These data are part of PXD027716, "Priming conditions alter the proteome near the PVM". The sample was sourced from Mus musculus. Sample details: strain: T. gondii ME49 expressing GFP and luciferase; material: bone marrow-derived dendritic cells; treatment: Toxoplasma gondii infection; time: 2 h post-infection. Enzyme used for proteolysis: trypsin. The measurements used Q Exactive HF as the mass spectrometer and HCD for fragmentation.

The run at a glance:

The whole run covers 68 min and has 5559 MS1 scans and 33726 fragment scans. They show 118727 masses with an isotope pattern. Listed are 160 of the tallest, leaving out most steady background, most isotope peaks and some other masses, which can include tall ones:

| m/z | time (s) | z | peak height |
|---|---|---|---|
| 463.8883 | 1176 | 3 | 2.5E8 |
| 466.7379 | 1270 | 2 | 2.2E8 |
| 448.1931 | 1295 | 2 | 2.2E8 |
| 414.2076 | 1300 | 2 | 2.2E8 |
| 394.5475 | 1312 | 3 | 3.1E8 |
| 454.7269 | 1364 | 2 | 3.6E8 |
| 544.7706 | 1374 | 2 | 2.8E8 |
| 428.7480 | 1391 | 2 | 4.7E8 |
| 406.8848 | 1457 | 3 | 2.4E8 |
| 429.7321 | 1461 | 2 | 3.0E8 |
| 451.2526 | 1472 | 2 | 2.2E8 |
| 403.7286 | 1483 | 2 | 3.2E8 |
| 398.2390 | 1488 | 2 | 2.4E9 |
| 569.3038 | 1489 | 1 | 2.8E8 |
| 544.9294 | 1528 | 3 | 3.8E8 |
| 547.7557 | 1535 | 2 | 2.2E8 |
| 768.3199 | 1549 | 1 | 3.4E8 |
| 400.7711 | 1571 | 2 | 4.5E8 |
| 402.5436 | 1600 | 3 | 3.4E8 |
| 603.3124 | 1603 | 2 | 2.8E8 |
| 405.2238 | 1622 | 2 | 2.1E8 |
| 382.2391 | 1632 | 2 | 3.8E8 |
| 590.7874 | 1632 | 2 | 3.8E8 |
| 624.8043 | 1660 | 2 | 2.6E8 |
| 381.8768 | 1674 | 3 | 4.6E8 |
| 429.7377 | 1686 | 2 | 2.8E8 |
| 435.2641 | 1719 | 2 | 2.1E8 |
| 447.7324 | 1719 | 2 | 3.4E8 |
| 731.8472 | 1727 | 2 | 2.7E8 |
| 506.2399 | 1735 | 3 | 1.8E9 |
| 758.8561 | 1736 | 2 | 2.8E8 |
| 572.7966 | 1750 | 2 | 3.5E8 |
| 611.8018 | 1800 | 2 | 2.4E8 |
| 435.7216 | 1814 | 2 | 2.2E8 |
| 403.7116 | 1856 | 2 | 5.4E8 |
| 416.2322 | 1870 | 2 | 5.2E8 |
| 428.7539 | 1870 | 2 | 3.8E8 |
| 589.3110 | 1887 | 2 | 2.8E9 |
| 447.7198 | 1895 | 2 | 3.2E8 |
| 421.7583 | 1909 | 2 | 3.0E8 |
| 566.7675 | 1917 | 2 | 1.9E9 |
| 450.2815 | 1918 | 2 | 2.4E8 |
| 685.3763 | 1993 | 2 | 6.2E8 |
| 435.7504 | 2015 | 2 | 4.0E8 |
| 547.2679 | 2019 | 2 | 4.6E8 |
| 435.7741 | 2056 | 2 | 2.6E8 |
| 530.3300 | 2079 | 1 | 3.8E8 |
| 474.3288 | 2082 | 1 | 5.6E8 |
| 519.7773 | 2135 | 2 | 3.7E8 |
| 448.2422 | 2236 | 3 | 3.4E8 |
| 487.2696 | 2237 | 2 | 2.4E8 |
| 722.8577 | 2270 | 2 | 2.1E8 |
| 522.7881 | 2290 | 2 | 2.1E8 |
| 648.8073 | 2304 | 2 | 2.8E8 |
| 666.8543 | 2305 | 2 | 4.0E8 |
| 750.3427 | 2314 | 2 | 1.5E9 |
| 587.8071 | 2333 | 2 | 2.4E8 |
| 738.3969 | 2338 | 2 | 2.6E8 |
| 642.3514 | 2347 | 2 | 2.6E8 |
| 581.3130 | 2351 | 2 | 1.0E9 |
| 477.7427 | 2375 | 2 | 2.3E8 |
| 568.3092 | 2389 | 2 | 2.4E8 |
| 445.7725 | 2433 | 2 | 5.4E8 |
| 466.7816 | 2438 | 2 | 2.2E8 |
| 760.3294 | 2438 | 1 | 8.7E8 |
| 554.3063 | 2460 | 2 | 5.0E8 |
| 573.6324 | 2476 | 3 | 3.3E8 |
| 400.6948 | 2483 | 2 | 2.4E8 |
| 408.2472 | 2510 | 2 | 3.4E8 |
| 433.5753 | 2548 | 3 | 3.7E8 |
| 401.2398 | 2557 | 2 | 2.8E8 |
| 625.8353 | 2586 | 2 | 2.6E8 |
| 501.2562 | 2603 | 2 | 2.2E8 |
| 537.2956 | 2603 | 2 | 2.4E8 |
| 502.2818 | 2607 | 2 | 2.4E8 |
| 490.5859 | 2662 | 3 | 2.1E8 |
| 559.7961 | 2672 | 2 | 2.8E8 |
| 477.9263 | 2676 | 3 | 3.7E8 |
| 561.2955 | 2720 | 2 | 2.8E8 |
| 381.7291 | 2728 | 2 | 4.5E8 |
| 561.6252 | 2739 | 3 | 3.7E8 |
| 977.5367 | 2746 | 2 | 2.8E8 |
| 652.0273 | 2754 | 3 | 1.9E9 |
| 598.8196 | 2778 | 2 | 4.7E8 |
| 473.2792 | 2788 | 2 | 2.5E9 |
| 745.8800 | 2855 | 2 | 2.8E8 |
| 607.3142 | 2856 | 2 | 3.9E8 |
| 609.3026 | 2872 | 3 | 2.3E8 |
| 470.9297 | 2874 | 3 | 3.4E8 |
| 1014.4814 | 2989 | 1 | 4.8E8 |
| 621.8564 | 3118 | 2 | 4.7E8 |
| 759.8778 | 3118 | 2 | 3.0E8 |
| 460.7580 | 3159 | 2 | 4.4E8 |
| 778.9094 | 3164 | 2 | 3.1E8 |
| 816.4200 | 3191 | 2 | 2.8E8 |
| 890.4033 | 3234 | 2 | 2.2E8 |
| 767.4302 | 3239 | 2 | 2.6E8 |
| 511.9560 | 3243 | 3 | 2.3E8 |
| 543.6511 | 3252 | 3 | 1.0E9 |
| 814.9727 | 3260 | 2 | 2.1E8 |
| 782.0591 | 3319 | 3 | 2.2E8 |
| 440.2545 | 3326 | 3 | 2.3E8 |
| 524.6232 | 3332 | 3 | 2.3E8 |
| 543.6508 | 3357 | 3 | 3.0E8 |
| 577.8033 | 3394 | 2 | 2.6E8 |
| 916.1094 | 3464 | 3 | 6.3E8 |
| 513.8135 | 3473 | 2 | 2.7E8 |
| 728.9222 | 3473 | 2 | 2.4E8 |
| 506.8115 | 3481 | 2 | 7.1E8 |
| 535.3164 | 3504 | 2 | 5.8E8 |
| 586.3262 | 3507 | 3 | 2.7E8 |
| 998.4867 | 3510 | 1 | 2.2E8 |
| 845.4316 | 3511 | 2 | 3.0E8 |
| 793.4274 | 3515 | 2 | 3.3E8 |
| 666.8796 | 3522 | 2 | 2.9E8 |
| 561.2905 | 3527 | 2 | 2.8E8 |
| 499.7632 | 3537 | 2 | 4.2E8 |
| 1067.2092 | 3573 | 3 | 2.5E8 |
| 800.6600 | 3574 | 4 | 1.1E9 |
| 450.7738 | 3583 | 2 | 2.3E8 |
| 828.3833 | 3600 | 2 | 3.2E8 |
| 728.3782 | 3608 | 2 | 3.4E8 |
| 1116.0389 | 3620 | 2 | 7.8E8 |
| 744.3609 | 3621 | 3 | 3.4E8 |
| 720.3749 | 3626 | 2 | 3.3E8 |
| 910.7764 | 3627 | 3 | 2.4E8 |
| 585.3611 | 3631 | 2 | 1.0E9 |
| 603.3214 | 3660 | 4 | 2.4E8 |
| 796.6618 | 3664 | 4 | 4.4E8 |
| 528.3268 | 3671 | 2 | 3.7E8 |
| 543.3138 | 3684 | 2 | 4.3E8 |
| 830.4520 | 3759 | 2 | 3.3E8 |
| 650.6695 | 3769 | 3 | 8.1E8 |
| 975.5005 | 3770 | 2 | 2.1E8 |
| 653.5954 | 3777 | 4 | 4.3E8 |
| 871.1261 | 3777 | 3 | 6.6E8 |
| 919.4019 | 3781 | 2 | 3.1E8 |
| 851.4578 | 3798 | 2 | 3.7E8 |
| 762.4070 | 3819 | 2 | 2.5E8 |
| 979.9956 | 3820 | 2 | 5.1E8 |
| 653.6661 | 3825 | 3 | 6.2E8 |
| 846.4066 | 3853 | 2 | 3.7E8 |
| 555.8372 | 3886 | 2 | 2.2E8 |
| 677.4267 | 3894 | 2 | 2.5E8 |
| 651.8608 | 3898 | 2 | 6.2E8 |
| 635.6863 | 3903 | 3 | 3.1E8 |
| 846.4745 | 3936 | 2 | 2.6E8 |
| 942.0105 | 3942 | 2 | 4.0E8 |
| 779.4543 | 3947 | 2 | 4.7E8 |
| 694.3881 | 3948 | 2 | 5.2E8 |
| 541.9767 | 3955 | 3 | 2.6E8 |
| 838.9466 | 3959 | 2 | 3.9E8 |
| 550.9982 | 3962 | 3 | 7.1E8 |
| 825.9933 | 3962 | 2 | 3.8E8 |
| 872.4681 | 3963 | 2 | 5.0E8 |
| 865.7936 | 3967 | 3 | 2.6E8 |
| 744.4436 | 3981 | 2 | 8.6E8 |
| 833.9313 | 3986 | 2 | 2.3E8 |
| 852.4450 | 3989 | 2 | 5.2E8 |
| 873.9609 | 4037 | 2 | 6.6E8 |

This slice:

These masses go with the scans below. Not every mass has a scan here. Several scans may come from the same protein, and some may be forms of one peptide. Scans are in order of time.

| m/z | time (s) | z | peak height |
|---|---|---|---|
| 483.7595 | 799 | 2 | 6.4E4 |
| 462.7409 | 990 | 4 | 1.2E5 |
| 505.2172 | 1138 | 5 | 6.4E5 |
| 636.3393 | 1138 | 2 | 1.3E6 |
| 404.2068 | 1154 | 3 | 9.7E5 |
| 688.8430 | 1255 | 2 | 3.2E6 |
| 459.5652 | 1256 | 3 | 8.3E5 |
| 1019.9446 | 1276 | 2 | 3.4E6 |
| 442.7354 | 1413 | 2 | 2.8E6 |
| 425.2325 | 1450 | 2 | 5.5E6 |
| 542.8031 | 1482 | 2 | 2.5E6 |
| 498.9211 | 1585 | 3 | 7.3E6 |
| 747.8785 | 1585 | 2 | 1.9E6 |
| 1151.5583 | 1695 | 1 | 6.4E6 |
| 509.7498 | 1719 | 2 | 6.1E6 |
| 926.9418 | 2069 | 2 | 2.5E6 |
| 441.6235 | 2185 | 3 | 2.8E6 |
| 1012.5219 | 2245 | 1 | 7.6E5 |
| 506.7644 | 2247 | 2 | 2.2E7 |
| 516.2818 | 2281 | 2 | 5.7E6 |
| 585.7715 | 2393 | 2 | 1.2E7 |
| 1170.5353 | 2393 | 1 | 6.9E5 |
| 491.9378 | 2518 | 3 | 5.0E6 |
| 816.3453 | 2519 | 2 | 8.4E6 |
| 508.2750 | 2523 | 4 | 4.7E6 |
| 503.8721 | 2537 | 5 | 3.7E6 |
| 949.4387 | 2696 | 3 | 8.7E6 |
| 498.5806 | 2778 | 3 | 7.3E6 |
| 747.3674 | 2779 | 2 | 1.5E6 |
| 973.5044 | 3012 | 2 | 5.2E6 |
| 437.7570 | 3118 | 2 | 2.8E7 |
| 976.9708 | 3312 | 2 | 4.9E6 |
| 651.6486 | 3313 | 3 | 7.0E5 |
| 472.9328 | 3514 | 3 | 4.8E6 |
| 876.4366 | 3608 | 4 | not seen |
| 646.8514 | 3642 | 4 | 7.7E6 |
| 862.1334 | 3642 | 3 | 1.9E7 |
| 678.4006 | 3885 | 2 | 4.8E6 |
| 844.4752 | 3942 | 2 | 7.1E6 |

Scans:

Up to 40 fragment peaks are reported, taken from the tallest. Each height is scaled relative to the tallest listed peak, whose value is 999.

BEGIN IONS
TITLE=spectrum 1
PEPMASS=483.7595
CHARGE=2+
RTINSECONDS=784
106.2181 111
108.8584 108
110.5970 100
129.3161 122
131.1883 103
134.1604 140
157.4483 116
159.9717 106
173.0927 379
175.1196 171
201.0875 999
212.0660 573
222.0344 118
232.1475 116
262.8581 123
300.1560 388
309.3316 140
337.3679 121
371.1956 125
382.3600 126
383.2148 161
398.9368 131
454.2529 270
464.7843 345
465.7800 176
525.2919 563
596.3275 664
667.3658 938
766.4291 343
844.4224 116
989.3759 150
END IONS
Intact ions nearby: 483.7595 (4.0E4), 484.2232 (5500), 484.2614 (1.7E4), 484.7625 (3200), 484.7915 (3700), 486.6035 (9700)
Annotation:
201.0875: b2
667.3658: y7
596.3275: y6
525.2919: y5
300.1560: b3
173.0927: a2
766.4291: y8
454.2529: y4
175.1196: y1
383.2148: y3
371.1956: b4
Best candidate: AEVAAAAAHR (prob. 0.99)
Source protein: Ubiquitin-like modifier-activating enzyme 7 (Uba7, Q9DBK7)

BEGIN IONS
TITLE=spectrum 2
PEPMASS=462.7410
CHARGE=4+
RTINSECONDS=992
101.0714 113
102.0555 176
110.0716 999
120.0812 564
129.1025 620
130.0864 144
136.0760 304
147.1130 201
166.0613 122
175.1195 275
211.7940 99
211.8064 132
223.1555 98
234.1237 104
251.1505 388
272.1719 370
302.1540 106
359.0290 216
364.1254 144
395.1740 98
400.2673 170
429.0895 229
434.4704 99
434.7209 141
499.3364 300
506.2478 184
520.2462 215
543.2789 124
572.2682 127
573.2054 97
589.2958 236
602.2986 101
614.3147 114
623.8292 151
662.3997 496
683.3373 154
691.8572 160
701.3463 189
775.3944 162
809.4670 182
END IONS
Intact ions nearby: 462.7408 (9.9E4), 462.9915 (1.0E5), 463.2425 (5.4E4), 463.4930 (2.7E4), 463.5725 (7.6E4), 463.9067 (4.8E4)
Annotation:
110.0716: immonium H
120.0812: immonium F
662.3997: y5
251.1505: b2
272.1719: y2
136.0760: immonium Y
499.3364: y4
175.1195: y1
520.2462: b9²⁺
809.4670: y6
400.2673: y3
691.8572: y11²⁺
434.7209: y14⁴⁺ 13C
101.0714: immonium Q
302.1540: b5²⁺
434.4704: y14⁴⁺
223.1555: a2
Best candidate: LHSQHANNHFYVKPR (prob. 0.99)
Source protein: Unconventional myosin-X (Myo10, F8VQB6)

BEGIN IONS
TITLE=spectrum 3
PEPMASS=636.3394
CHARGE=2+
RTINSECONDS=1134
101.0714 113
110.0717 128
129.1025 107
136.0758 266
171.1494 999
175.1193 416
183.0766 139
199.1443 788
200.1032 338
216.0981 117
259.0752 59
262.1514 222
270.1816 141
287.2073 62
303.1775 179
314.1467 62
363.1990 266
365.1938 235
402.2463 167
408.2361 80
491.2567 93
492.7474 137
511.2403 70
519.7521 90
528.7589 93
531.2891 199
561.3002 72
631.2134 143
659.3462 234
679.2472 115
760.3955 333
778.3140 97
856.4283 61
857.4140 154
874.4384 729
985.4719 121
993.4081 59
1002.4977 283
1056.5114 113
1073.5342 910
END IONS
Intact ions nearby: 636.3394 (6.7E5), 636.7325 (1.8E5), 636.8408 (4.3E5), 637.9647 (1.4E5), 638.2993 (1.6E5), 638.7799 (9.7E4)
Annotation:
171.1494: a2
1073.5342: y9
199.1443: b2
874.4384: y7
175.1193: y1
200.1032: int. AQ
760.3955: y6
1002.4977: y8
659.3462: y5
531.2891: y4
303.1775: y2
402.2463: y3
857.4140: y7-NH3
270.1816: b3
492.7474: y8-H2O²⁺
985.4719: y8-NH3
216.0981: int. NT
1056.5114: y9-NH3
101.0714: immonium Q
528.7589: y9-NH3²⁺
314.1467: int. AQN
856.4283: y7-H2O
Best candidate: VVAQNTQEVQR (prob. 0.99)
Source protein: Ubiquitin-like modifier-activating enzyme 7 (Uba7, Q9DBK7)

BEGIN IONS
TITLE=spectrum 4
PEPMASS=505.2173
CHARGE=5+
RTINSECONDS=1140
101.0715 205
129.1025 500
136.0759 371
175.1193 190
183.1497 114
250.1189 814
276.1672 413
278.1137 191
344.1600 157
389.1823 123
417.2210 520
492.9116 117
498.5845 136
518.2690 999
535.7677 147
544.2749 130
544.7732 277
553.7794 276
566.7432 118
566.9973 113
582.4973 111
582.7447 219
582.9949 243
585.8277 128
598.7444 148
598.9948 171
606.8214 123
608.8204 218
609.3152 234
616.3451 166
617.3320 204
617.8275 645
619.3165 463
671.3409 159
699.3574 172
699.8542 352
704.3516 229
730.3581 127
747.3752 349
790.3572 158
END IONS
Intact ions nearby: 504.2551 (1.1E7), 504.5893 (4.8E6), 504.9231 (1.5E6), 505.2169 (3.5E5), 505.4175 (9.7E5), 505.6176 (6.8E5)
Annotation: none made
Best candidate: unknown
Part of the spectrum fits: NYKPIM(ox)QTTGNAR [z=3] - y1 175.1193, b2 278.1137, y4 417.2210, y5 518.2690, b5 616.3451, y6 619.3165, y7 747.3752

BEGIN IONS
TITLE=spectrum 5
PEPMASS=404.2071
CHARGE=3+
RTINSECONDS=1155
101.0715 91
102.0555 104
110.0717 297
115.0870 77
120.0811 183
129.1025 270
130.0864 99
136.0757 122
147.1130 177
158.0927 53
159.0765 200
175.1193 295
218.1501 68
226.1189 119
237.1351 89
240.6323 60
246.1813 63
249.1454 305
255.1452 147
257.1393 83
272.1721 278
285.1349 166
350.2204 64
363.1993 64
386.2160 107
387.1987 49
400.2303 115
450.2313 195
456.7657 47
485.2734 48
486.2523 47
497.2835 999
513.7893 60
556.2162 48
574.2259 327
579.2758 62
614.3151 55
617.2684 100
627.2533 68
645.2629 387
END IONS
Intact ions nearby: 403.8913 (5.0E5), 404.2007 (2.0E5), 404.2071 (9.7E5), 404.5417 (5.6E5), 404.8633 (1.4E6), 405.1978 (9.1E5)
Annotation:
175.1193: y1
450.2313: y4
120.0811: immonium F
102.0555: immonium E
101.0715: immonium Q
363.1993: y3
579.2758: y5
158.0927: y1-NH3
485.2734: b4
Best candidate: IKQDFESSTR (prob. 0.90)
Source protein: DNA helicase B (Helb, Q6NVF4)
Likely also present: HFSSDAAPQPR [z=3] - y2 272.1721, b2 285.1349, y3 400.2303, y4 497.2835, b5 574.2259, b6 645.2629

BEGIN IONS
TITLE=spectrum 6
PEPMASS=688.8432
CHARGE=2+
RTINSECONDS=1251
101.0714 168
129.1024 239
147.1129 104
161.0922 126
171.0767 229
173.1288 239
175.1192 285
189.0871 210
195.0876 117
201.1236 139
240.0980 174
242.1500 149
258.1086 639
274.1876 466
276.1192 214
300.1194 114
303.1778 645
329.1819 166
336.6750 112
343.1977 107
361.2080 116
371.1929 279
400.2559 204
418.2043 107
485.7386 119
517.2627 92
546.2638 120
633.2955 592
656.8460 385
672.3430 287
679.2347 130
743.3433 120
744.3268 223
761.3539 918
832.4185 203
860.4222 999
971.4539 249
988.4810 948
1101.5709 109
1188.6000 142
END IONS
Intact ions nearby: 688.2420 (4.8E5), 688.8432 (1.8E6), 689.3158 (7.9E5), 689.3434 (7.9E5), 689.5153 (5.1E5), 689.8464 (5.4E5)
Annotation:
860.4222: y7
988.4810: y8
761.3539: y6
303.1778: y2
258.1086: b3-H2O
633.2955: y5
175.1192: y1
371.1929: b4-H2O
971.4539: y8-NH3
173.1288: int. SI-CO
171.0767: b2-H2O
744.3268: y6-NH3
276.1192: b3
189.0871: b2
101.0714: immonium Q
329.1819: int. SIQ
242.1500: int. IQ
1188.6000: y10
201.1236: int. SI
161.0922: a2
546.2638: y4
743.3433: y6-H2O
485.7386: y8-H2O²⁺
1101.5709: y9
418.2043: y3
517.2627: b5
Best candidate: TSSIQVQSQDQR (prob. 0.99)
Source protein: Phosphoinositide 3-kinase regulatory subunit 6 (Pik3r6, Q3U6Q4)

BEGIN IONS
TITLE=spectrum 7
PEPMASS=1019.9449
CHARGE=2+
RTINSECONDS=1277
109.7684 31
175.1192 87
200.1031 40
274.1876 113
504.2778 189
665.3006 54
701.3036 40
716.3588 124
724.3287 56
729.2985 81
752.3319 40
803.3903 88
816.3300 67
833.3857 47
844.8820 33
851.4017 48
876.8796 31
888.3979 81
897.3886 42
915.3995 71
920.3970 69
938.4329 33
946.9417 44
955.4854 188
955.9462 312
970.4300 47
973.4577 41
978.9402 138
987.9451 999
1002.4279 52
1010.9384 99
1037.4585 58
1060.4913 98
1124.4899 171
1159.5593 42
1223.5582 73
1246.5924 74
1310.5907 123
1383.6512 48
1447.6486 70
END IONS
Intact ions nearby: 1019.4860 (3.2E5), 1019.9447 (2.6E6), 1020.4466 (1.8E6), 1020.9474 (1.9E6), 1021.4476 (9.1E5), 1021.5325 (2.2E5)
Annotation:
987.9451: prec-CH4SO²⁺
504.2778: y4
1124.4899: y10
716.3588: y6
1310.5907: y12
274.1876: y2
1010.9384: prec-H2O²⁺
1060.4913: y10-CH4SO
803.3903: y7
175.1192: y1
888.3979: y17-CH4SO²⁺
729.2985: b7
1246.5924: y12-CH4SO
1223.5582: y11
915.3995: b9
1447.6486: y13
920.3970: y17²⁺
816.3300: b8
1037.4585: y9
724.3287: y13²⁺
665.3006: b7-CH4SO
1002.4279: b10
851.4017: b9-CH4SO
1383.6512: y13-CH4SO
897.3886: b9-H2O
1159.5593: y11-CH4SO
973.4577: y9-CH4SO
200.1031: b2
752.3319: b8-CH4SO
701.3036: a7
844.8820: y16-CH4SO²⁺
938.4329: b10-CH4SO
876.8796: y16²⁺
Best candidate: AQSSAM(ox)HSVSSM(ox)SPDTEVR (prob. 0.99)
Source protein: Tyrosine-protein phosphatase non-receptor type 1 (Ptpn1, P35821)

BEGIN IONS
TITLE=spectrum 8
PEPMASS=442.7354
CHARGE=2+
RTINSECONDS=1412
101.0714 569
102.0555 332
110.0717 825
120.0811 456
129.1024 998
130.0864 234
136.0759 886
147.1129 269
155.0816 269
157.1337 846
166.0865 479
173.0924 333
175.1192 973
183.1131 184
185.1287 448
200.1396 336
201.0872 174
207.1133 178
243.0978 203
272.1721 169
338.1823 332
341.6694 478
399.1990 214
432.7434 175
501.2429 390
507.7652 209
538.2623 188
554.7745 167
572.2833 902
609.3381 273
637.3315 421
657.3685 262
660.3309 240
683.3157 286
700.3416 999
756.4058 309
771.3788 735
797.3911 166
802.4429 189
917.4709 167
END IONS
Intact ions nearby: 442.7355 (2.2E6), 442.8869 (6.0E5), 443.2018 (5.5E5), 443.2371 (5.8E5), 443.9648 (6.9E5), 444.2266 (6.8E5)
Annotation:
700.3416: y5
175.1192: y1
572.2833: y4
136.0759: immonium Y
157.1337: a2
771.3788: y6
101.0714: immonium Q
185.1287: b2
501.2429: y3
338.1823: y2
683.3157: y5-NH3
Best candidate: LAQAYYR (prob. 0.99)
Source protein: Phosphoinositide 3-kinase regulatory subunit 6 (Pik3r6, Q3U6Q4)

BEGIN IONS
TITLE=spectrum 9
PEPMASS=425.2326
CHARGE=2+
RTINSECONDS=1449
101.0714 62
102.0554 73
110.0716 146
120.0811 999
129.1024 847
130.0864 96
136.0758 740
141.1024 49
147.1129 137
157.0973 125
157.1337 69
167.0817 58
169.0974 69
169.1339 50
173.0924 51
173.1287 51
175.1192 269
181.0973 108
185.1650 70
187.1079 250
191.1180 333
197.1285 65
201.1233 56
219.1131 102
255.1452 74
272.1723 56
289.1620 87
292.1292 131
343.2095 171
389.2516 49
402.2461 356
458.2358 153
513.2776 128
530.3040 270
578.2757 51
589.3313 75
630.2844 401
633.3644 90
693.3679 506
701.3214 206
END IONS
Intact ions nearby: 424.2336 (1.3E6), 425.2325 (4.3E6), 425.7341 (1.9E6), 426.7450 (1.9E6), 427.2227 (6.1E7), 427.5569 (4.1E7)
Annotation:
129.1024: a2
136.0758: immonium Y
693.3679: y5
402.2461: y3
530.3040: y4
175.1192: y1
292.1292: int. YQ
513.2776: y4-NH3
157.0973: b2
289.1620: y2
101.0714: immonium Q
Best candidate: GVYQINR (prob. 0.99)
Source protein: Echinoderm microtubule-associated protein-like 4 (Eml4, Q3UMY5)

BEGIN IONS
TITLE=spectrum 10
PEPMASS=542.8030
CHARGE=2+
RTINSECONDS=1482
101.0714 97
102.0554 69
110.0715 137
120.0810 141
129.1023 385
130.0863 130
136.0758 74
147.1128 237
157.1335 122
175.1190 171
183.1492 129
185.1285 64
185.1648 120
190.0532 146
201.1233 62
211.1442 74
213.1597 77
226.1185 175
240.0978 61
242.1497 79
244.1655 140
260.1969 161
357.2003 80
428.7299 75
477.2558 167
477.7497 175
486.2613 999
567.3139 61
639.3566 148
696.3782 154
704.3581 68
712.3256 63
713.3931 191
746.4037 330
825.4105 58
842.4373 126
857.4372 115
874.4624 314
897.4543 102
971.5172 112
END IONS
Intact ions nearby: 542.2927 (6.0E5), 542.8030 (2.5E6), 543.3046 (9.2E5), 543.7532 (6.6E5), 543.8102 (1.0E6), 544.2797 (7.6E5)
Annotation:
486.2613: y8²⁺
129.1023: y1-H2O
746.4037: y6
874.4624: y7
147.1128: y1
226.1185: int. PQ
477.7497: y8-NH3²⁺
477.2558: y8-H2O²⁺
260.1969: y2
130.0863: y1-NH3
183.1492: a2
857.4372: y7-NH3
971.5172: y8
101.0714: immonium Q
428.7299: y7-H2O²⁺
211.1442: b2
102.0554: immonium E
712.3256: int. PQTQQE
825.4105: b7
Best candidate: LPQTQQELK (prob. 0.99)
Source protein: Structural maintenance of chromosomes protein 4 (Smc4, Q8CG47)

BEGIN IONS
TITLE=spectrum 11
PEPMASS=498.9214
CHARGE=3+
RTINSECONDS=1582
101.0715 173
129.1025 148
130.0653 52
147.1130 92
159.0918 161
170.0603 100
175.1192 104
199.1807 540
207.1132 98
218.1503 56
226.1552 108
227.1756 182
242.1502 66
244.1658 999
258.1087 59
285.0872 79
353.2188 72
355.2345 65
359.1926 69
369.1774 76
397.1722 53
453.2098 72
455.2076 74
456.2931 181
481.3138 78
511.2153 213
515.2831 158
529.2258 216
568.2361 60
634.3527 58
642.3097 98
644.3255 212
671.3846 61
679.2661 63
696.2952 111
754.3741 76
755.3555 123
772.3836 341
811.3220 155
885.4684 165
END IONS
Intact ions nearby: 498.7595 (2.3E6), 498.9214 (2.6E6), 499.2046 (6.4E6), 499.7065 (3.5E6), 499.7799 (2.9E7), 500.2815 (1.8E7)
Annotation:
456.2931: y4
101.0715: immonium Q
175.1192: y1
455.2076: b4
671.3846: y6
Best candidate: M(ox)HGLPGSQSQPALR (prob. 0.90)
Source protein: Ubiquitin-like modifier-activating enzyme 7 (Uba7, Q9DBK7)
Likely also present: ILQEGVDPK [z=2] - y1 147.1130, b2 227.1756, y2 244.1658, b3 355.2345, y3 359.1926, y5 515.2831, y6 644.3255, y7 772.3836, y8 885.4684

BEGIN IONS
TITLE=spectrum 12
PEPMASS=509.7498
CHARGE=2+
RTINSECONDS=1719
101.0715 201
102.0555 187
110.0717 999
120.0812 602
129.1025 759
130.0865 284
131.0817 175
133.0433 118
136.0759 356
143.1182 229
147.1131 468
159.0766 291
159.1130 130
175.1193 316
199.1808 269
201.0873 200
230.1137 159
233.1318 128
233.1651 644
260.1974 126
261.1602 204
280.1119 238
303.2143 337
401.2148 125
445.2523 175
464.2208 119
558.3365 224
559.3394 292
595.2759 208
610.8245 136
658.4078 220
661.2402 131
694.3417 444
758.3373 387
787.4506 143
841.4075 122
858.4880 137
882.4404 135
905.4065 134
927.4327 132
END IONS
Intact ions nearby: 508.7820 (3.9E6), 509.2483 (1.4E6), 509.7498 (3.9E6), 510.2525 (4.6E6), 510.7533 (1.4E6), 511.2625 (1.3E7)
Annotation:
129.1025: y1-H2O
233.1651: a2
120.0812: immonium F
147.1131: y1
694.3417: y6-CH4SO
758.3373: y6
136.0759: immonium Y
130.0865: y1-NH3
595.2759: y5
261.1602: b2
102.0555: immonium E
905.4065: y7
841.4075: y7-CH4SO
Best candidate: IFYAEM(ox)TK (prob. 0.99)
Source protein: Protein mono-ADP-ribosyltransferase PARP9 (Parp9, Q8CAS9)

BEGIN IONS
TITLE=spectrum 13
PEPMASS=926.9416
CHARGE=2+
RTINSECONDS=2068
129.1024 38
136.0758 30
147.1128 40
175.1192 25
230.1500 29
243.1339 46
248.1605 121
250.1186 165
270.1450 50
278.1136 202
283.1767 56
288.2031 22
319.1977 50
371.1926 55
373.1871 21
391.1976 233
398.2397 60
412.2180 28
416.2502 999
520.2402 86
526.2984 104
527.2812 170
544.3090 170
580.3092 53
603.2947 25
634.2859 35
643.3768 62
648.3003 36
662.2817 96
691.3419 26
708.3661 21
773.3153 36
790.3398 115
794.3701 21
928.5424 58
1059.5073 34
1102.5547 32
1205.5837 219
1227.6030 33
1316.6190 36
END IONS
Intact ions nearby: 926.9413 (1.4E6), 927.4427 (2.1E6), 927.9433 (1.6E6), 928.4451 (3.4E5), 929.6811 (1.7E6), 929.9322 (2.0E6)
Annotation:
416.2502: y4
391.1976: b3
1205.5837: y11
278.1136: b2
544.3090: y5
527.2812: y5-NH3
250.1186: a2
248.1605: y2
526.2984: y5-H2O
662.2817: int. PGKEC(triox)V
520.2402: b4
643.3768: y6
398.2397: y4-H2O
283.1767: int. PGK
371.1926: int. LEQ
270.1450: int. PAT
319.1977: y3
243.1339: int. LE
147.1128: y1
129.1024: y1-H2O
648.3003: b5
1316.6190: y12-NH3
1059.5073: b9
136.0758: immonium Y
230.1500: y2-H2O
412.2180: int. PGKE
603.2947: y11²⁺
794.3701: y7
373.1871: b3-H2O
Best candidate: NYLEQPGKEC(triox)VQPATK (prob. 0.90)
Source protein: Sarcoplasmic/endoplasmic reticulum calcium ATPase 2 (Atp2a2, O55143)

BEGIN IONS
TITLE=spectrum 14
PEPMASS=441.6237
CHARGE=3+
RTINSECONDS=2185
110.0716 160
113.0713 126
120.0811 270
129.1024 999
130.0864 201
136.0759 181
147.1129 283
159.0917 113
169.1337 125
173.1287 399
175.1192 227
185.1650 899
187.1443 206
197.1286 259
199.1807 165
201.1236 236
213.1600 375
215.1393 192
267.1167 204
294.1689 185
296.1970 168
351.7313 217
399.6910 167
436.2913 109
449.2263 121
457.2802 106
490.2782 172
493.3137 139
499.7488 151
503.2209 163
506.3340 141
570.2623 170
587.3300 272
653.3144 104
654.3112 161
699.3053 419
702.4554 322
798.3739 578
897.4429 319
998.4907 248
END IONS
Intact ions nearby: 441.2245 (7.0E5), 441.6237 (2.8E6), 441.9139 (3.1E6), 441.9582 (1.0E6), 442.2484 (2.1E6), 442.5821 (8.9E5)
Annotation:
129.1024: y1-H2O
702.4554: y6
147.1129: y1
120.0811: immonium F
197.1286: y3²⁺
351.7313: y6²⁺
130.0864: y1-NH3
506.3340: y4
493.3137: b5
Best candidate: KGPPLKPVLFVK (prob. 0.90)
Source protein: Ubiquitin-like modifier-activating enzyme 7 (Uba7, Q9DBK7)
Likely also present: IVITVVEEHER [z=3] - y1 175.1192, b2 213.1600, y4 570.2623, y5 699.3053, y6 798.3739, y7 897.4429, y8 998.4907

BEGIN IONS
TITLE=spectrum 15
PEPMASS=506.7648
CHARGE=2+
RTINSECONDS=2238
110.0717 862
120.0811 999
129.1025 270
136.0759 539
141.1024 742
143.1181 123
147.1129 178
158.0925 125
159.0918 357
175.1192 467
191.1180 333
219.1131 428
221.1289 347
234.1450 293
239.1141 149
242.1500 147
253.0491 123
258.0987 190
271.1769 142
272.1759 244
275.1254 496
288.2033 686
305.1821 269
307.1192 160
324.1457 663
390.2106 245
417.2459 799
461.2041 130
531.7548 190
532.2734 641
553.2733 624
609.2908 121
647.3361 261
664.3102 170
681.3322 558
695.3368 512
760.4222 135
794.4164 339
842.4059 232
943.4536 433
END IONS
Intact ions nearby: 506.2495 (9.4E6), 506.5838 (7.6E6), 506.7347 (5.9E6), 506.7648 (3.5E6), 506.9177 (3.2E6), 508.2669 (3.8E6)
Annotation:
120.0811: immonium F
553.2733: y5
681.3322: y6
136.0759: immonium Y
175.1192: y1
219.1131: b2
794.4164: y7
191.1180: a2
390.2106: y4
664.3102: y6-NH3
158.0925: y1-NH3
Best candidate: FAIQYGTGR (prob. 0.99)
Source protein: Napsin-A (Napsa, O09043)

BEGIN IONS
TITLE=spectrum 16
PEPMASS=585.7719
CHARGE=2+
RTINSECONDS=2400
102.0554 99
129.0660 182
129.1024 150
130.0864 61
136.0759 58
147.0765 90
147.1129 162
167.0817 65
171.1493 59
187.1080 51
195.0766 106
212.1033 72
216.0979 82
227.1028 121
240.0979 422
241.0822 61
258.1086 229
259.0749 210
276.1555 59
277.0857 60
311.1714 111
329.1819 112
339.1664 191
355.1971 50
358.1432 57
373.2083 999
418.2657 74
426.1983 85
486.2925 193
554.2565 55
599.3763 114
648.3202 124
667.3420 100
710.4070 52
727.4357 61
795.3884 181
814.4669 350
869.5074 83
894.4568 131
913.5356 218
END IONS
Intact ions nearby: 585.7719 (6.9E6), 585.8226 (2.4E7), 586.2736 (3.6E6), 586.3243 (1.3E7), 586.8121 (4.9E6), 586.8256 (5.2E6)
Annotation:
259.0749: b2-H2O
795.3884: y7
147.1129: y1
129.1024: y1-H2O
894.4568: y8
648.3202: y6
102.0554: a1
418.2657: y4
130.0864: y1-NH3
277.0857: b2
358.1432: b3-H2O
Best candidate: EM(ox)VFDDTGLK (prob. 0.99)
Source protein: Tyrosine-protein phosphatase non-receptor type 1 (Ptpn1, P35821)
Likely also present: EQVSQLLPEK [z=2] - b2 258.1086, y2 276.1555, y3 373.2083, y4 486.2925, y5 599.3763, y6 727.4357, y7 814.4669, y8 913.5356

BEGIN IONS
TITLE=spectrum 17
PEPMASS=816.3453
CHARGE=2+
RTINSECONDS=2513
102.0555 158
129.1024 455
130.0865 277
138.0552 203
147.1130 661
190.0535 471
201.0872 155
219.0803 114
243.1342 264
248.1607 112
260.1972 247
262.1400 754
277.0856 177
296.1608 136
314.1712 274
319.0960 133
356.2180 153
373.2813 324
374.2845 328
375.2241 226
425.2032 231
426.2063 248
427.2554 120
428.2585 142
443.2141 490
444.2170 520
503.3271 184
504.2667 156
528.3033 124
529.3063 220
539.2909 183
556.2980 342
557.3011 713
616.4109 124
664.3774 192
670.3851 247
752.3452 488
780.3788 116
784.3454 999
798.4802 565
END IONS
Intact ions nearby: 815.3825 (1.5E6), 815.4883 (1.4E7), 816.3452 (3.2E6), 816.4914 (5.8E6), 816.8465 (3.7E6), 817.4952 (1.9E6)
Annotation:
784.3454: prec-CH4SO²⁺
262.1400: y2
147.1130: y1
190.0535: b1
129.1024: y1-H2O
130.0865: y1-NH3
375.2241: y3
102.0555: immonium E
504.2667: y4
319.0960: b2
780.3788: y6
Best candidate: (ac)-M(ox)EM(ox)EKEFEEIDK (prob. 0.99)
Source protein: Tyrosine-protein phosphatase non-receptor type 1 (Ptpn1, P35821)

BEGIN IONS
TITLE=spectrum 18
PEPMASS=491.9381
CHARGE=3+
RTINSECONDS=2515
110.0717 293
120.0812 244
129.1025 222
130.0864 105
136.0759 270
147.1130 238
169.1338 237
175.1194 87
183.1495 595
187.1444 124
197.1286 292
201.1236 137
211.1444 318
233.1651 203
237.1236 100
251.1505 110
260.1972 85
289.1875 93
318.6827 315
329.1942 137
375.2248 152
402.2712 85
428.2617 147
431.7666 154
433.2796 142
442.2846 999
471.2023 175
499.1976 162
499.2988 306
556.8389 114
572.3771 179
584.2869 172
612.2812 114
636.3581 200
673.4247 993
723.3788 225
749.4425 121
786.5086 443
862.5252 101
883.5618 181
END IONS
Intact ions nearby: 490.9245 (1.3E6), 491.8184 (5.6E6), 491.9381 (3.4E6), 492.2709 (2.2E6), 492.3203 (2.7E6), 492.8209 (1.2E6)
Annotation:
183.1495: a2
211.1444: b2
318.6827: y6²⁺
499.2988: y5
110.0717: immonium H
636.3581: y6
471.2023: a4
584.2869: a5
499.1976: b4
431.7666: y8²⁺
375.2248: y7²⁺
428.2617: y4
329.1942: y3
749.4425: y7
612.2812: b5
556.8389: y10²⁺
862.5252: y8
175.1194: y1
Best candidate: LPC(triox)HLIIHAVGPR (prob. 0.90)
Source protein: Protein mono-ADP-ribosyltransferase PARP9 (Parp9, Q8CAS9)

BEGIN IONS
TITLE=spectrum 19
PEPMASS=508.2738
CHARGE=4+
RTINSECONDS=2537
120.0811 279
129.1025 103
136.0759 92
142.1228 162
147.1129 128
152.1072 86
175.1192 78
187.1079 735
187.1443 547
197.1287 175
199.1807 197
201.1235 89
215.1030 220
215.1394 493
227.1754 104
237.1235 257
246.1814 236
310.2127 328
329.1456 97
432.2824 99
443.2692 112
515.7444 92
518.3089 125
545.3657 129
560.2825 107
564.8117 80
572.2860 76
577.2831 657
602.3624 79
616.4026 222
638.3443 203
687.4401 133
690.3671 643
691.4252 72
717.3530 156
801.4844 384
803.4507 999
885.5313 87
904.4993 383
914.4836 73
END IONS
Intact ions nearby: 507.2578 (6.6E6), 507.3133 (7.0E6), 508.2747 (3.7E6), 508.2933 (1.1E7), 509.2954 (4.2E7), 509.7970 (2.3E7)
Annotation:
147.1129: y1
443.2692: y8²⁺
129.1025: y1-H2O
885.5313: y8
691.4252: y6
Best candidate: EDLDLPPEHVPPPPRPPK (prob. 0.60) / something unlisted (prob. 0.40)
Source protein: Tyrosine-protein phosphatase non-receptor type 1 (Ptpn1, P35821), if the peptide is right

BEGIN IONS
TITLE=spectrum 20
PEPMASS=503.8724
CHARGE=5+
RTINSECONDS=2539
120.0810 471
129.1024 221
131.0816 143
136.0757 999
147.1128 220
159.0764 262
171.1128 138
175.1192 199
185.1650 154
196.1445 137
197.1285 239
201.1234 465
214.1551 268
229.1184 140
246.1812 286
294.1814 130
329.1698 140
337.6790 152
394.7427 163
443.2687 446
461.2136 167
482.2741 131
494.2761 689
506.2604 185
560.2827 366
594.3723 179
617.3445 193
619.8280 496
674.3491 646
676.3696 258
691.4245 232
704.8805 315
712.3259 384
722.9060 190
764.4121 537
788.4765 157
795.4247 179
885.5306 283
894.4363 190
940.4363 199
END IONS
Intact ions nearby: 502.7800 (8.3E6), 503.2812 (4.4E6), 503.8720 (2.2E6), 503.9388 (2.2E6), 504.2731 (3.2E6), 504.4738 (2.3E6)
Annotation:
443.2687: y8²⁺
712.3259: b6-H2O
560.2827: int. PPEHV
885.5306: y8
691.4245: y6
129.1024: y1-H2O
147.1128: y1
940.4363: b8-H2O
617.3445: y11-NH3²⁺
722.9060: y13²⁺
594.3723: y5
461.2136: int. PPEH
394.7427: y7²⁺
788.4765: y7
171.1128: y3²⁺
482.2741: y13³⁺
294.1814: int. VPP
Best candidate: ELSREDLDLPPEHVPPPPRPPK (prob. 0.90)
Source protein: Tyrosine-protein phosphatase non-receptor type 1 (Ptpn1, P35821)

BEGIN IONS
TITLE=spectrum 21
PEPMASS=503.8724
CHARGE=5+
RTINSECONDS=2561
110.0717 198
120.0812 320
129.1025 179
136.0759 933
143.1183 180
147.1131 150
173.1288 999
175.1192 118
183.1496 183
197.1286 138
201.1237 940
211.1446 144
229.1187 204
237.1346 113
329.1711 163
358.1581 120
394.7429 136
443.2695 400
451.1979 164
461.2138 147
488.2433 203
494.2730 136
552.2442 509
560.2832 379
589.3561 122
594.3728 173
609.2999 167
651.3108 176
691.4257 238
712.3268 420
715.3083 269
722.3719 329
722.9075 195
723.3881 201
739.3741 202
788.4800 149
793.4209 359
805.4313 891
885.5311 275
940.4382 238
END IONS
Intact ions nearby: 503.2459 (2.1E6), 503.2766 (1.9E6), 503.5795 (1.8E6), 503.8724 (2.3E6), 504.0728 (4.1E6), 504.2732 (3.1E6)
The same precursor as scan 20 and at about the same time. Recurring here: scan 20's y1, y5, y6, y7, y7²⁺, y8, y8²⁺ and y13²⁺.
Annotation:
712.3268: b6-H2O
443.2695: y8²⁺
560.2832: int. PPEHV
885.5311: y8
691.4257: y6
940.4382: b8-H2O
110.0717: immonium H
722.9075: y13²⁺
129.1025: y1-H2O
594.3728: y5
147.1131: y1
788.4800: y7
461.2138: int. PPEH
394.7429: y7²⁺
358.1581: int. EDL
Best candidate: ELSREDLDLPPEHVPPPPRPPK (prob. 0.90)
Source protein: Tyrosine-protein phosphatase non-receptor type 1 (Ptpn1, P35821)
Likely also present: DIVHSGLAYTM(ox)ER [z=3] - y1 175.1192, b2 229.1187, y3 451.1979, y4 552.2442, b6 609.2999, y5 715.3083, b8 793.4209

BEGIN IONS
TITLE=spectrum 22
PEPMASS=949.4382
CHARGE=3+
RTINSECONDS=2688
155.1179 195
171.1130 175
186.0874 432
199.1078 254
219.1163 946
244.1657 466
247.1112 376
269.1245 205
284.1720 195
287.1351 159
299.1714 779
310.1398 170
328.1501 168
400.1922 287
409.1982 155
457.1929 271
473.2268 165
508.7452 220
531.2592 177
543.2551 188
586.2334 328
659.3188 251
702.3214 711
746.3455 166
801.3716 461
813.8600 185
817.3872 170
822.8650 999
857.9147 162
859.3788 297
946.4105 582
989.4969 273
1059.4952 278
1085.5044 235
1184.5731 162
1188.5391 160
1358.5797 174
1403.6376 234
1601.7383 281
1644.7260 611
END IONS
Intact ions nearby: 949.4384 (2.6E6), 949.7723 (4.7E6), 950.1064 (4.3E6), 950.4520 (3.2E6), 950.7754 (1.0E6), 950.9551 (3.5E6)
Annotation:
822.8650: y14²⁺
219.1163: a2
299.1714: int. GLQ
1644.7260: y14
946.4105: y8
247.1112: b2
586.2334: int. PTEEE
859.3788: y7
1059.4952: y9
457.1929: int. PTEE
199.1078: int. PT
659.3188: b7
1085.5044: b12-H2O
269.1245: int. QSA-H2O
284.1720: y2
813.8600: y14-H2O²⁺
531.2592: b6
171.1130: int. GL
817.3872: b9
310.1398: int. PTE-H2O
328.1501: int. PTE
746.3455: b8
1184.5731: b13-H2O
1188.5391: y10
287.1351: int. QSA
Best candidate: M(ox)VGGGLQSAQASVPTEEELSSTEEEHK (prob. 0.90)
Source protein: Tyrosine-protein phosphatase non-receptor type 1 (Ptpn1, P35821)

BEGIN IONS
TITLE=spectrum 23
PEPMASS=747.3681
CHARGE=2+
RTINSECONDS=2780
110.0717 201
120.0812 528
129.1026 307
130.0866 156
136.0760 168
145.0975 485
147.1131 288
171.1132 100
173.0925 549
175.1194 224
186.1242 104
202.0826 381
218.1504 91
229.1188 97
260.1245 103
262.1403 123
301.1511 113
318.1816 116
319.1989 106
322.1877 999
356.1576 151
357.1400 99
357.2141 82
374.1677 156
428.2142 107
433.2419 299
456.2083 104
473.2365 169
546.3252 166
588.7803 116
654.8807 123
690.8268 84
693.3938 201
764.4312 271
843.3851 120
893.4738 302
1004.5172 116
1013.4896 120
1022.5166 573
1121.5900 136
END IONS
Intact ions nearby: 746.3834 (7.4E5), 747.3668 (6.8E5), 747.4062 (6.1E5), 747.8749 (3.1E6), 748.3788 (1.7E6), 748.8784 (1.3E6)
Annotation:
120.0812: immonium F
129.1026: y1-H2O
147.1131: y1
110.0717: immonium H
136.0760: immonium Y
130.0866: y1-NH3
262.1403: y2
1013.4896: y9
843.3851: y7
318.1816: b3
588.7803: y10²⁺
171.1132: b2
690.8268: y12²⁺
357.2141: y3-H2O
Best candidate: LGFYGLHESDLDK (prob. 0.99)
Source protein: 2-oxoglutarate dehydrogenase complex component E1 (Ogdh, Q60597)
Likely also present: TASNVEEAFINTAK [z=2] - b2 173.0925, y2 218.1504, b3 260.1245, y3 319.1989, b4 374.1677, y4 433.2419, b5 473.2365, y5 546.3252, y6 693.3938, y7 764.4312, y8 893.4738, y9 1022.5166, y10 1121.5900

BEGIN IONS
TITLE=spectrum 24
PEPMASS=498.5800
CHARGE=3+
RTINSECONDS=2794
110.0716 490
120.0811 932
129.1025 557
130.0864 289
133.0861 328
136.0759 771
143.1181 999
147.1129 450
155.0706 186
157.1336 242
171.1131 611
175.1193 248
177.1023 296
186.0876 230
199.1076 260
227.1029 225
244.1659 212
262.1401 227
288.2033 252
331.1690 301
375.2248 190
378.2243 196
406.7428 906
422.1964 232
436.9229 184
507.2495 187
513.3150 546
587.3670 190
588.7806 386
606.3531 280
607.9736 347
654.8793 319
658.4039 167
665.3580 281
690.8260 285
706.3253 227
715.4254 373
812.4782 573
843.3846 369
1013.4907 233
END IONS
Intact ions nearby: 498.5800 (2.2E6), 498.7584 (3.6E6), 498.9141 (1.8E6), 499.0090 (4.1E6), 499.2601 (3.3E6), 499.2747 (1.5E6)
The same neutral mass as scan 23, at another charge and at about the same time. The peaks in common include that scan's b2, y1, y2, y7, y9, y10²⁺ and y12²⁺.
Annotation:
143.1181: a2
120.0811: immonium F
136.0759: immonium Y
171.1131: b2
129.1025: y1-H2O
110.0716: immonium H
147.1129: y1
588.7806: y10²⁺
843.3846: y7
130.0864: y1-NH3
690.8260: y12²⁺
1013.4907: y9
422.1964: y7²⁺
262.1401: y2
706.3253: y6
375.2248: y3
507.2495: y9²⁺
Best candidate: LGFYGLHESDLDK (prob. 0.99)
Source protein: 2-oxoglutarate dehydrogenase complex component E1 (Ogdh, Q60597)
Likely also present: ANPGAWILR [z=2] - y1 175.1193, b2 186.0876, y2 288.2033, y4 587.3670, y5 658.4039, y6 715.4254, y7 812.4782

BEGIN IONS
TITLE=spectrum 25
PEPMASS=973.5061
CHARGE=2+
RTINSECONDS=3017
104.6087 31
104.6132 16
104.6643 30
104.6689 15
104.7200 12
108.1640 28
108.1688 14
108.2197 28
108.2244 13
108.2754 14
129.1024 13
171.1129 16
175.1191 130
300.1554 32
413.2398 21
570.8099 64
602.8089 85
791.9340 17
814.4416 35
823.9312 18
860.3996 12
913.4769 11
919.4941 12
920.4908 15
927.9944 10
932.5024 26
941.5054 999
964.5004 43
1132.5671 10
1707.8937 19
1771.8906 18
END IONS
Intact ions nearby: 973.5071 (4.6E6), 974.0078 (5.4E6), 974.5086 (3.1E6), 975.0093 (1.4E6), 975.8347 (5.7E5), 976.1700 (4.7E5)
Annotation:
941.5054: prec-CH4SO²⁺
175.1191: y1
602.8089: y10²⁺
570.8099: y10-CH4SO²⁺
964.5004: prec-H2O²⁺
814.4416: y7
300.1554: b3
413.2398: b4
1707.8937: b16-CH4SO
1771.8906: b16
823.9312: y14²⁺
791.9340: y14-CH4SO²⁺
171.1129: b2
1132.5671: b10
Best candidate: GLEILTDM(ox)SRPVQLSDR (prob. 0.90)
Source protein: T-complex protein 1 subunit delta (Cct4, P80315)

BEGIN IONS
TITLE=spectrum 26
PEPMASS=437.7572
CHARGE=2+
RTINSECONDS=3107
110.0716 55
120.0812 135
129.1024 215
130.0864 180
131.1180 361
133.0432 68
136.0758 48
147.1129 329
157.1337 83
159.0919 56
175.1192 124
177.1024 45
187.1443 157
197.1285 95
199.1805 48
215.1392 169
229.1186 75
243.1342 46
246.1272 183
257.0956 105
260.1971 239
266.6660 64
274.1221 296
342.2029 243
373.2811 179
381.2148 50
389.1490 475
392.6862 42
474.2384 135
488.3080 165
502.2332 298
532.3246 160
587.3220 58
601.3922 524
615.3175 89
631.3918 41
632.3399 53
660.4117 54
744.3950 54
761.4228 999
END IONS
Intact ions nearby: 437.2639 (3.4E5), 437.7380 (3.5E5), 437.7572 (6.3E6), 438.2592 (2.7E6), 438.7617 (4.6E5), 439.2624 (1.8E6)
Annotation:
761.4228: y6
601.3922: y5
389.1490: int. C(cam)LD
147.1129: y1
502.2332: b4
274.1221: b2
342.2029: int. LDI
260.1971: y2
129.1024: y1-H2O
246.1272: a2
130.0864: y1-NH3
373.2811: y3
488.3080: y4
474.2384: a4
615.3175: b5
229.1186: int. LD
133.0432: immonium C(cam)
587.3220: a5
744.3950: y6-NH3
381.2148: y6²⁺
Best candidate: IC(cam)LDILK (prob. 0.98)
Source protein: Ubiquitin-conjugating enzyme E2 N (Ube2n, P61089) (or a close relative)

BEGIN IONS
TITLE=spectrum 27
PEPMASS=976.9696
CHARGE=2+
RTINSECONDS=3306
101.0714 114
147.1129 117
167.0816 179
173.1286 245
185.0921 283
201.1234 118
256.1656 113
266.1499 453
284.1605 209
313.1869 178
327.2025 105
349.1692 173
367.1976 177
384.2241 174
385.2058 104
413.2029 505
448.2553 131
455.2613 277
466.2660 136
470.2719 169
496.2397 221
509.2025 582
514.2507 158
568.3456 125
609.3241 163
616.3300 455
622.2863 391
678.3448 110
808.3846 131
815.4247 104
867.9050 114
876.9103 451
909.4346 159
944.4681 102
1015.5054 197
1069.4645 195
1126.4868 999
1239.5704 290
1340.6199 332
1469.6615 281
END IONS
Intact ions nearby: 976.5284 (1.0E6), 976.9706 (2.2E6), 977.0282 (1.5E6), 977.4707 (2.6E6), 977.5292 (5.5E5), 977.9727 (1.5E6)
Annotation:
1126.4868: y10
509.2025: y4
413.2029: int. PSVE
266.1499: int. PSV-H2O
876.9103: y16²⁺
622.2863: y5
1340.6199: y12
1239.5704: y11
185.0921: int. PS
1469.6615: y13
173.1286: a2
284.1605: int. PSV
1069.4645: y9
167.0816: int. PS-H2O
367.1976: b4-H2O
349.1692: y3
909.4346: y8
514.2507: int. PSVET
466.2660: b5-H2O
808.3846: y7
201.1234: b2
147.1129: y1
867.9050: y16-H2O²⁺
385.2058: b4
Best candidate: SLPSVETLGC(cam)TSVIC(cam)SDK (prob. 0.99)
Source protein: Sarcoplasmic/endoplasmic reticulum calcium ATPase 2 (Atp2a2, O55143) (or a close relative)

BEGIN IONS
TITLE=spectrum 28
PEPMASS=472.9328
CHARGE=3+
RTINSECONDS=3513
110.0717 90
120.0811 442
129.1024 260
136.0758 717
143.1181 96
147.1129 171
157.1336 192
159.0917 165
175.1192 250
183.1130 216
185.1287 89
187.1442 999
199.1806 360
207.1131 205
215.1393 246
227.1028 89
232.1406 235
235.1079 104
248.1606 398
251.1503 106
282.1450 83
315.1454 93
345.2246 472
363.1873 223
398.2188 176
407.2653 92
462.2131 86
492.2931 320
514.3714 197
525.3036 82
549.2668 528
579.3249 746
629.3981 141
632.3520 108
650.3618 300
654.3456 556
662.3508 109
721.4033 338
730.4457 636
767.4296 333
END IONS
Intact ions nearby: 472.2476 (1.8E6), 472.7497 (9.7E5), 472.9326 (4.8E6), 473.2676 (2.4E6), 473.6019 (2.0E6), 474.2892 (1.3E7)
Annotation:
579.3249: y5
654.3456: b6
345.2246: y3
120.0811: immonium F
767.4296: b7
492.2931: y4
650.3618: y6
175.1192: y1
232.1406: y2
632.3520: y6-H2O
525.3036: b5
Best candidate: KPELGELASFLGR (prob. 0.99)
Source protein: Phosphoinositide 3-kinase regulatory subunit 6 (Pik3r6, Q3U6Q4)

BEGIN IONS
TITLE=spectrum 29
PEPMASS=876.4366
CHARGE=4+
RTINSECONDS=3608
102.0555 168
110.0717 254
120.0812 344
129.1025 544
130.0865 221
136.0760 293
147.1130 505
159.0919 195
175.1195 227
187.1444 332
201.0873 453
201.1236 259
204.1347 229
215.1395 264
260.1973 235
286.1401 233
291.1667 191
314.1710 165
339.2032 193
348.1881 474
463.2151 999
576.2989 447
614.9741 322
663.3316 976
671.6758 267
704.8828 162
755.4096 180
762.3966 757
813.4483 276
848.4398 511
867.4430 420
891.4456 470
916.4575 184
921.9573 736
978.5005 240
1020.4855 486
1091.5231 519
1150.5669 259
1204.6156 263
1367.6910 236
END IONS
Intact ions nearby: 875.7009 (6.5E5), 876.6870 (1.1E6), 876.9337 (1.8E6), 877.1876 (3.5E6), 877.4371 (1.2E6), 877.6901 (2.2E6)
Annotation:
921.9573: b17²⁺
129.1025: y1-H2O
848.4398: b16²⁺
147.1130: y1
348.1881: y4
120.0812: immonium F
187.1444: a2
614.9741: b17³⁺
671.6758: b19³⁺
215.1395: b2
1150.5669: b22²⁺
110.0717: immonium H
978.5005: b18²⁺
204.1347: y2
130.0865: y1-NH3
291.1667: y3
755.4096: b14²⁺
102.0555: immonium E
314.1710: int. AEL
704.8828: b13²⁺
Best candidate: TIGTKPVAHIDQFTADM(ox)LGSAELAEEVSLNGSGK (prob. 0.90)
Source protein: T-complex protein 1 subunit delta (Cct4, P80315)

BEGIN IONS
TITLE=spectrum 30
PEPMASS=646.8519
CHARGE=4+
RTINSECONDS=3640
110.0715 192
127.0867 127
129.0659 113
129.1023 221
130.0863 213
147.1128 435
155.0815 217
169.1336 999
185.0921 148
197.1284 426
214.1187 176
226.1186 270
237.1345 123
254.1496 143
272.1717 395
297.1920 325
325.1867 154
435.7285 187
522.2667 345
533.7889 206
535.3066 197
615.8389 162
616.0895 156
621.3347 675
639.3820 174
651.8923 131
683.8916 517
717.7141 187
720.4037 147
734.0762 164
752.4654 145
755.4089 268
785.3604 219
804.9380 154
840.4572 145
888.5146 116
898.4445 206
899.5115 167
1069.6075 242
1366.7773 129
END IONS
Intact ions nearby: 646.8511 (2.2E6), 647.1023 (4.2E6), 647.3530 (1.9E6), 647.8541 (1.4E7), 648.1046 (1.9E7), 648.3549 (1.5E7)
Annotation:
621.3347: b6
147.1128: y1
522.2667: b5
226.1186: b4²⁺
129.1023: y1-H2O
130.0863: y1-NH3
110.0715: immonium H
804.9380: y16²⁺
720.4037: b7
840.4572: y17²⁺
237.1345: b2
888.5146: y10
Best candidate: HVVDAVVNAANENLLHGSGLAGSLVK (prob. 0.90)
Source protein: Protein mono-ADP-ribosyltransferase PARP9 (Parp9, Q8CAS9)

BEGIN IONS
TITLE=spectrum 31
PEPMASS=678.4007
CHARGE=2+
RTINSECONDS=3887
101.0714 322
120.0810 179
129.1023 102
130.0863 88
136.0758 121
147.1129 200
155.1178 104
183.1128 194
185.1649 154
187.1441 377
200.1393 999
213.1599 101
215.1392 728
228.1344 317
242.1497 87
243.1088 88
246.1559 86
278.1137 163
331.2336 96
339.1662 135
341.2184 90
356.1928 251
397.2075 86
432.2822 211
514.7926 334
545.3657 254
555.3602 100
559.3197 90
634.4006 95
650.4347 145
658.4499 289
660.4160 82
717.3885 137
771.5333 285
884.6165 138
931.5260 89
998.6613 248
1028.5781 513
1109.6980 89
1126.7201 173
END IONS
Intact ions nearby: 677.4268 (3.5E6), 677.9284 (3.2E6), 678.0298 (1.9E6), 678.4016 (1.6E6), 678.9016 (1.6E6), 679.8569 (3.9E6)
Annotation:
215.1392: b2
1028.5781: y9
187.1441: a2
514.7926: y9²⁺
147.1129: y1
129.1023: y1-H2O
931.5260: y8
130.0863: y1-NH3
397.2075: int. PGIE
Best candidate: TLIPGIELSVWK (prob. 0.90)
Source protein: Protein mono-ADP-ribosyltransferase PARP9 (Parp9, Q8CAS9)
Likely also present: NLQNLLILTAIK [z=2] - b2 228.1344, y3 331.2336, b3 356.1928, y4 432.2822, y5 545.3657, y6 658.4499, y7 771.5333, y8 884.6165, y9 998.6613, y10 1126.7201

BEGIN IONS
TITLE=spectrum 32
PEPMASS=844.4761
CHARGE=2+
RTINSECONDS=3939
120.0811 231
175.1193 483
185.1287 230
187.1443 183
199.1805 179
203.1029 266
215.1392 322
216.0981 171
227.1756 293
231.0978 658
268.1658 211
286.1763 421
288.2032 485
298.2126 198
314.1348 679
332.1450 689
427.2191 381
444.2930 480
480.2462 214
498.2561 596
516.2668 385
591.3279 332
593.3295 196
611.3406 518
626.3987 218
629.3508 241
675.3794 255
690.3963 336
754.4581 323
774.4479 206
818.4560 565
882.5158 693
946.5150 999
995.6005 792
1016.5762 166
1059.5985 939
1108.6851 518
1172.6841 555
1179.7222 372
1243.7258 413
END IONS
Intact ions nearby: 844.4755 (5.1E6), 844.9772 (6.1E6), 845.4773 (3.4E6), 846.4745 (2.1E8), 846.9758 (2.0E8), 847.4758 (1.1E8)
Annotation:
946.5150: y8
1059.5985: y9
995.6005: y9-CH4SO
882.5158: y8-CH4SO
332.1450: b3
314.1348: b3-H2O
231.0978: b2
498.2561: b5-H2O
818.4560: y7
1172.6841: y10
611.3406: b6-H2O
1108.6851: y10-CH4SO
288.2032: y2
175.1193: y1
444.2930: y4
286.1763: int. TLA
1243.7258: y11
516.2668: b5
427.2191: b4-H2O
1179.7222: y11-CH4SO
690.3963: y6
591.3279: y5
754.4581: y7-CH4SO
215.1392: int. TL
227.1756: int. LL
203.1029: a2
629.3508: b6
185.1287: int. LA
626.3987: y6-CH4SO
268.1658: int. TLA-H2O
298.2126: int. LAL
187.1443: int. TL-CO
199.1805: int. LL-CO
Best candidate: TETLALLQQVM(ox)GVLR (prob. 0.99)
Source protein: Ubiquitin-like modifier-activating enzyme 7 (Uba7, Q9DBK7)

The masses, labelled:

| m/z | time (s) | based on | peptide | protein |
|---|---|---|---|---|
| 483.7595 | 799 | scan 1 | AEVAAAAAHR | Uba7 |
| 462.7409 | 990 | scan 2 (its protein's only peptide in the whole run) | LHSQHANNHFYVKPR | Myo10 (rests on one peptide) |
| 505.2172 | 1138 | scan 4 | unassigned | - |
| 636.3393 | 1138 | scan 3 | VVAQNTQEVQR | Uba7 |
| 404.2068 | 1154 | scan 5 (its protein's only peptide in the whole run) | IKQDFESSTR | Helb (rests on one peptide) |
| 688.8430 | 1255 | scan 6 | TSSIQVQSQDQR | Pik3r6 |
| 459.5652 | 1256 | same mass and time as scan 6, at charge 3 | TSSIQVQSQDQR | Pik3r6 |
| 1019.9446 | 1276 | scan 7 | AQSSAM(ox)HSVSSM(ox)SPDTEVR | Ptpn1 |
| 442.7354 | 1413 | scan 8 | LAQAYYR | Pik3r6 |
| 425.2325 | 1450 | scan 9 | GVYQINR | Eml4 |
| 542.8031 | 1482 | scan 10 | LPQTQQELK | Smc4 |
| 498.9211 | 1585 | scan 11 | M(ox)HGLPGSQSQPALR | Uba7 |
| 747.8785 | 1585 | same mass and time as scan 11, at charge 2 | M(ox)HGLPGSQSQPALR | Uba7 |
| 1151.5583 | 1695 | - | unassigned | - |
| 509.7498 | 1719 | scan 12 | IFYAEM(ox)TK | Parp9 |
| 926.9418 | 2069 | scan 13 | NYLEQPGKEC(triox)VQPATK | Atp2a2 |
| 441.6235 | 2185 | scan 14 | KGPPLKPVLFVK | Uba7 |
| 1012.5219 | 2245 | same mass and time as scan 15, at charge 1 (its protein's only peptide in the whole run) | FAIQYGTGR | Napsa (rests on one peptide) |
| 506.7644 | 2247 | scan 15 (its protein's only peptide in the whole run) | FAIQYGTGR | Napsa (rests on one peptide) |
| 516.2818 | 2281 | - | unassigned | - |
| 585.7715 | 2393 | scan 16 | EM(ox)VFDDTGLK | Ptpn1 |
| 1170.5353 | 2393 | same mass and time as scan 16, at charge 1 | EM(ox)VFDDTGLK | Ptpn1 |
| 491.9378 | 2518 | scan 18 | LPC(triox)HLIIHAVGPR | Parp9 |
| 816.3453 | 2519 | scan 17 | (ac)-M(ox)EM(ox)EKEFEEIDK | Ptpn1 |
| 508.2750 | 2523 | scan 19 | EDLDLPPEHVPPPPRPPK (uncertain) | Ptpn1, if the peptide is right |
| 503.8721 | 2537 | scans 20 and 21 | ELSREDLDLPPEHVPPPPRPPK | Ptpn1 |
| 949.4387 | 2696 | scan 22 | M(ox)VGGGLQSAQASVPTEEELSSTEEEHK | Ptpn1 |
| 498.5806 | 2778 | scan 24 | LGFYGLHESDLDK | Ogdh |
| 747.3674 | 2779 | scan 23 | LGFYGLHESDLDK | Ogdh |
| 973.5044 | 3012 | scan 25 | GLEILTDM(ox)SRPVQLSDR | Cct4 |
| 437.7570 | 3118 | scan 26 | IC(cam)LDILK | Ube2n (or a close relative) |
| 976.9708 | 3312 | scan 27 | SLPSVETLGC(cam)TSVIC(cam)SDK | Atp2a2 (or a close relative) |
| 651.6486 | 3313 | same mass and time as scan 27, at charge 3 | SLPSVETLGC(cam)TSVIC(cam)SDK | Atp2a2 (or a close relative) |
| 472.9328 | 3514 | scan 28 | KPELGELASFLGR | Pik3r6 |
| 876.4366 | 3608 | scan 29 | TIGTKPVAHIDQFTADM(ox)LGSAELAEEVSLNGSGK | Cct4 |
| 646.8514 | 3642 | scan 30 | HVVDAVVNAANENLLHGSGLAGSLVK | Parp9 |
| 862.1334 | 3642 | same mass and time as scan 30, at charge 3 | HVVDAVVNAANENLLHGSGLAGSLVK | Parp9 |
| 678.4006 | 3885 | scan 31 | TLIPGIELSVWK | Parp9 |
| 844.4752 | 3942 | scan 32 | TETLALLQQVM(ox)GVLR | Uba7 |

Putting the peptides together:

- Scans 1, 3, 11, 14 and 32: 5 peptides of Ubiquitin-like modifier-activating enzyme 7 (Uba7, Q9DBK7). These scans cover residues 267-277, 480-489, 633-647, 713-726 and 764-775 of its 977 residues.
- Scans 6, 8 and 28: 3 peptides of Phosphoinositide 3-kinase regulatory subunit 6 (Pik3r6, Q3U6Q4). These scans cover residues 429-435, 474-486 and 676-687 of its 756 residues.
- Scans 7, 16, 17, 20, 21 and 22: 5 peptides of Tyrosine-protein phosphatase non-receptor type 1 (Ptpn1, P35821). These scans cover residues 1-12, 132-141, 293-314, 352-370 and 373-399 of its 432 residues. Scan 19 may belong here too.
- Scans 12, 18, 30 and 31: 4 peptides of Protein mono-ADP-ribosyltransferase PARP9 (Parp9, Q8CAS9). These scans cover residues 115-126, 132-157, 190-202 and 483-490 of its 866 residues.
- Scans 13 and 27: 2 peptides of Sarcoplasmic/endoplasmic reticulum calcium ATPase 2 (Atp2a2, O55143). These scans cover residues 335-352 and 989-1004 of its 1044 residues. 1 of the peptides could also come from a close relative.
- Scans 25 and 29: 2 peptides of T-complex protein 1 subunit delta (Cct4, P80315). These scans cover residues 144-160 and 339-372 of its 539 residues.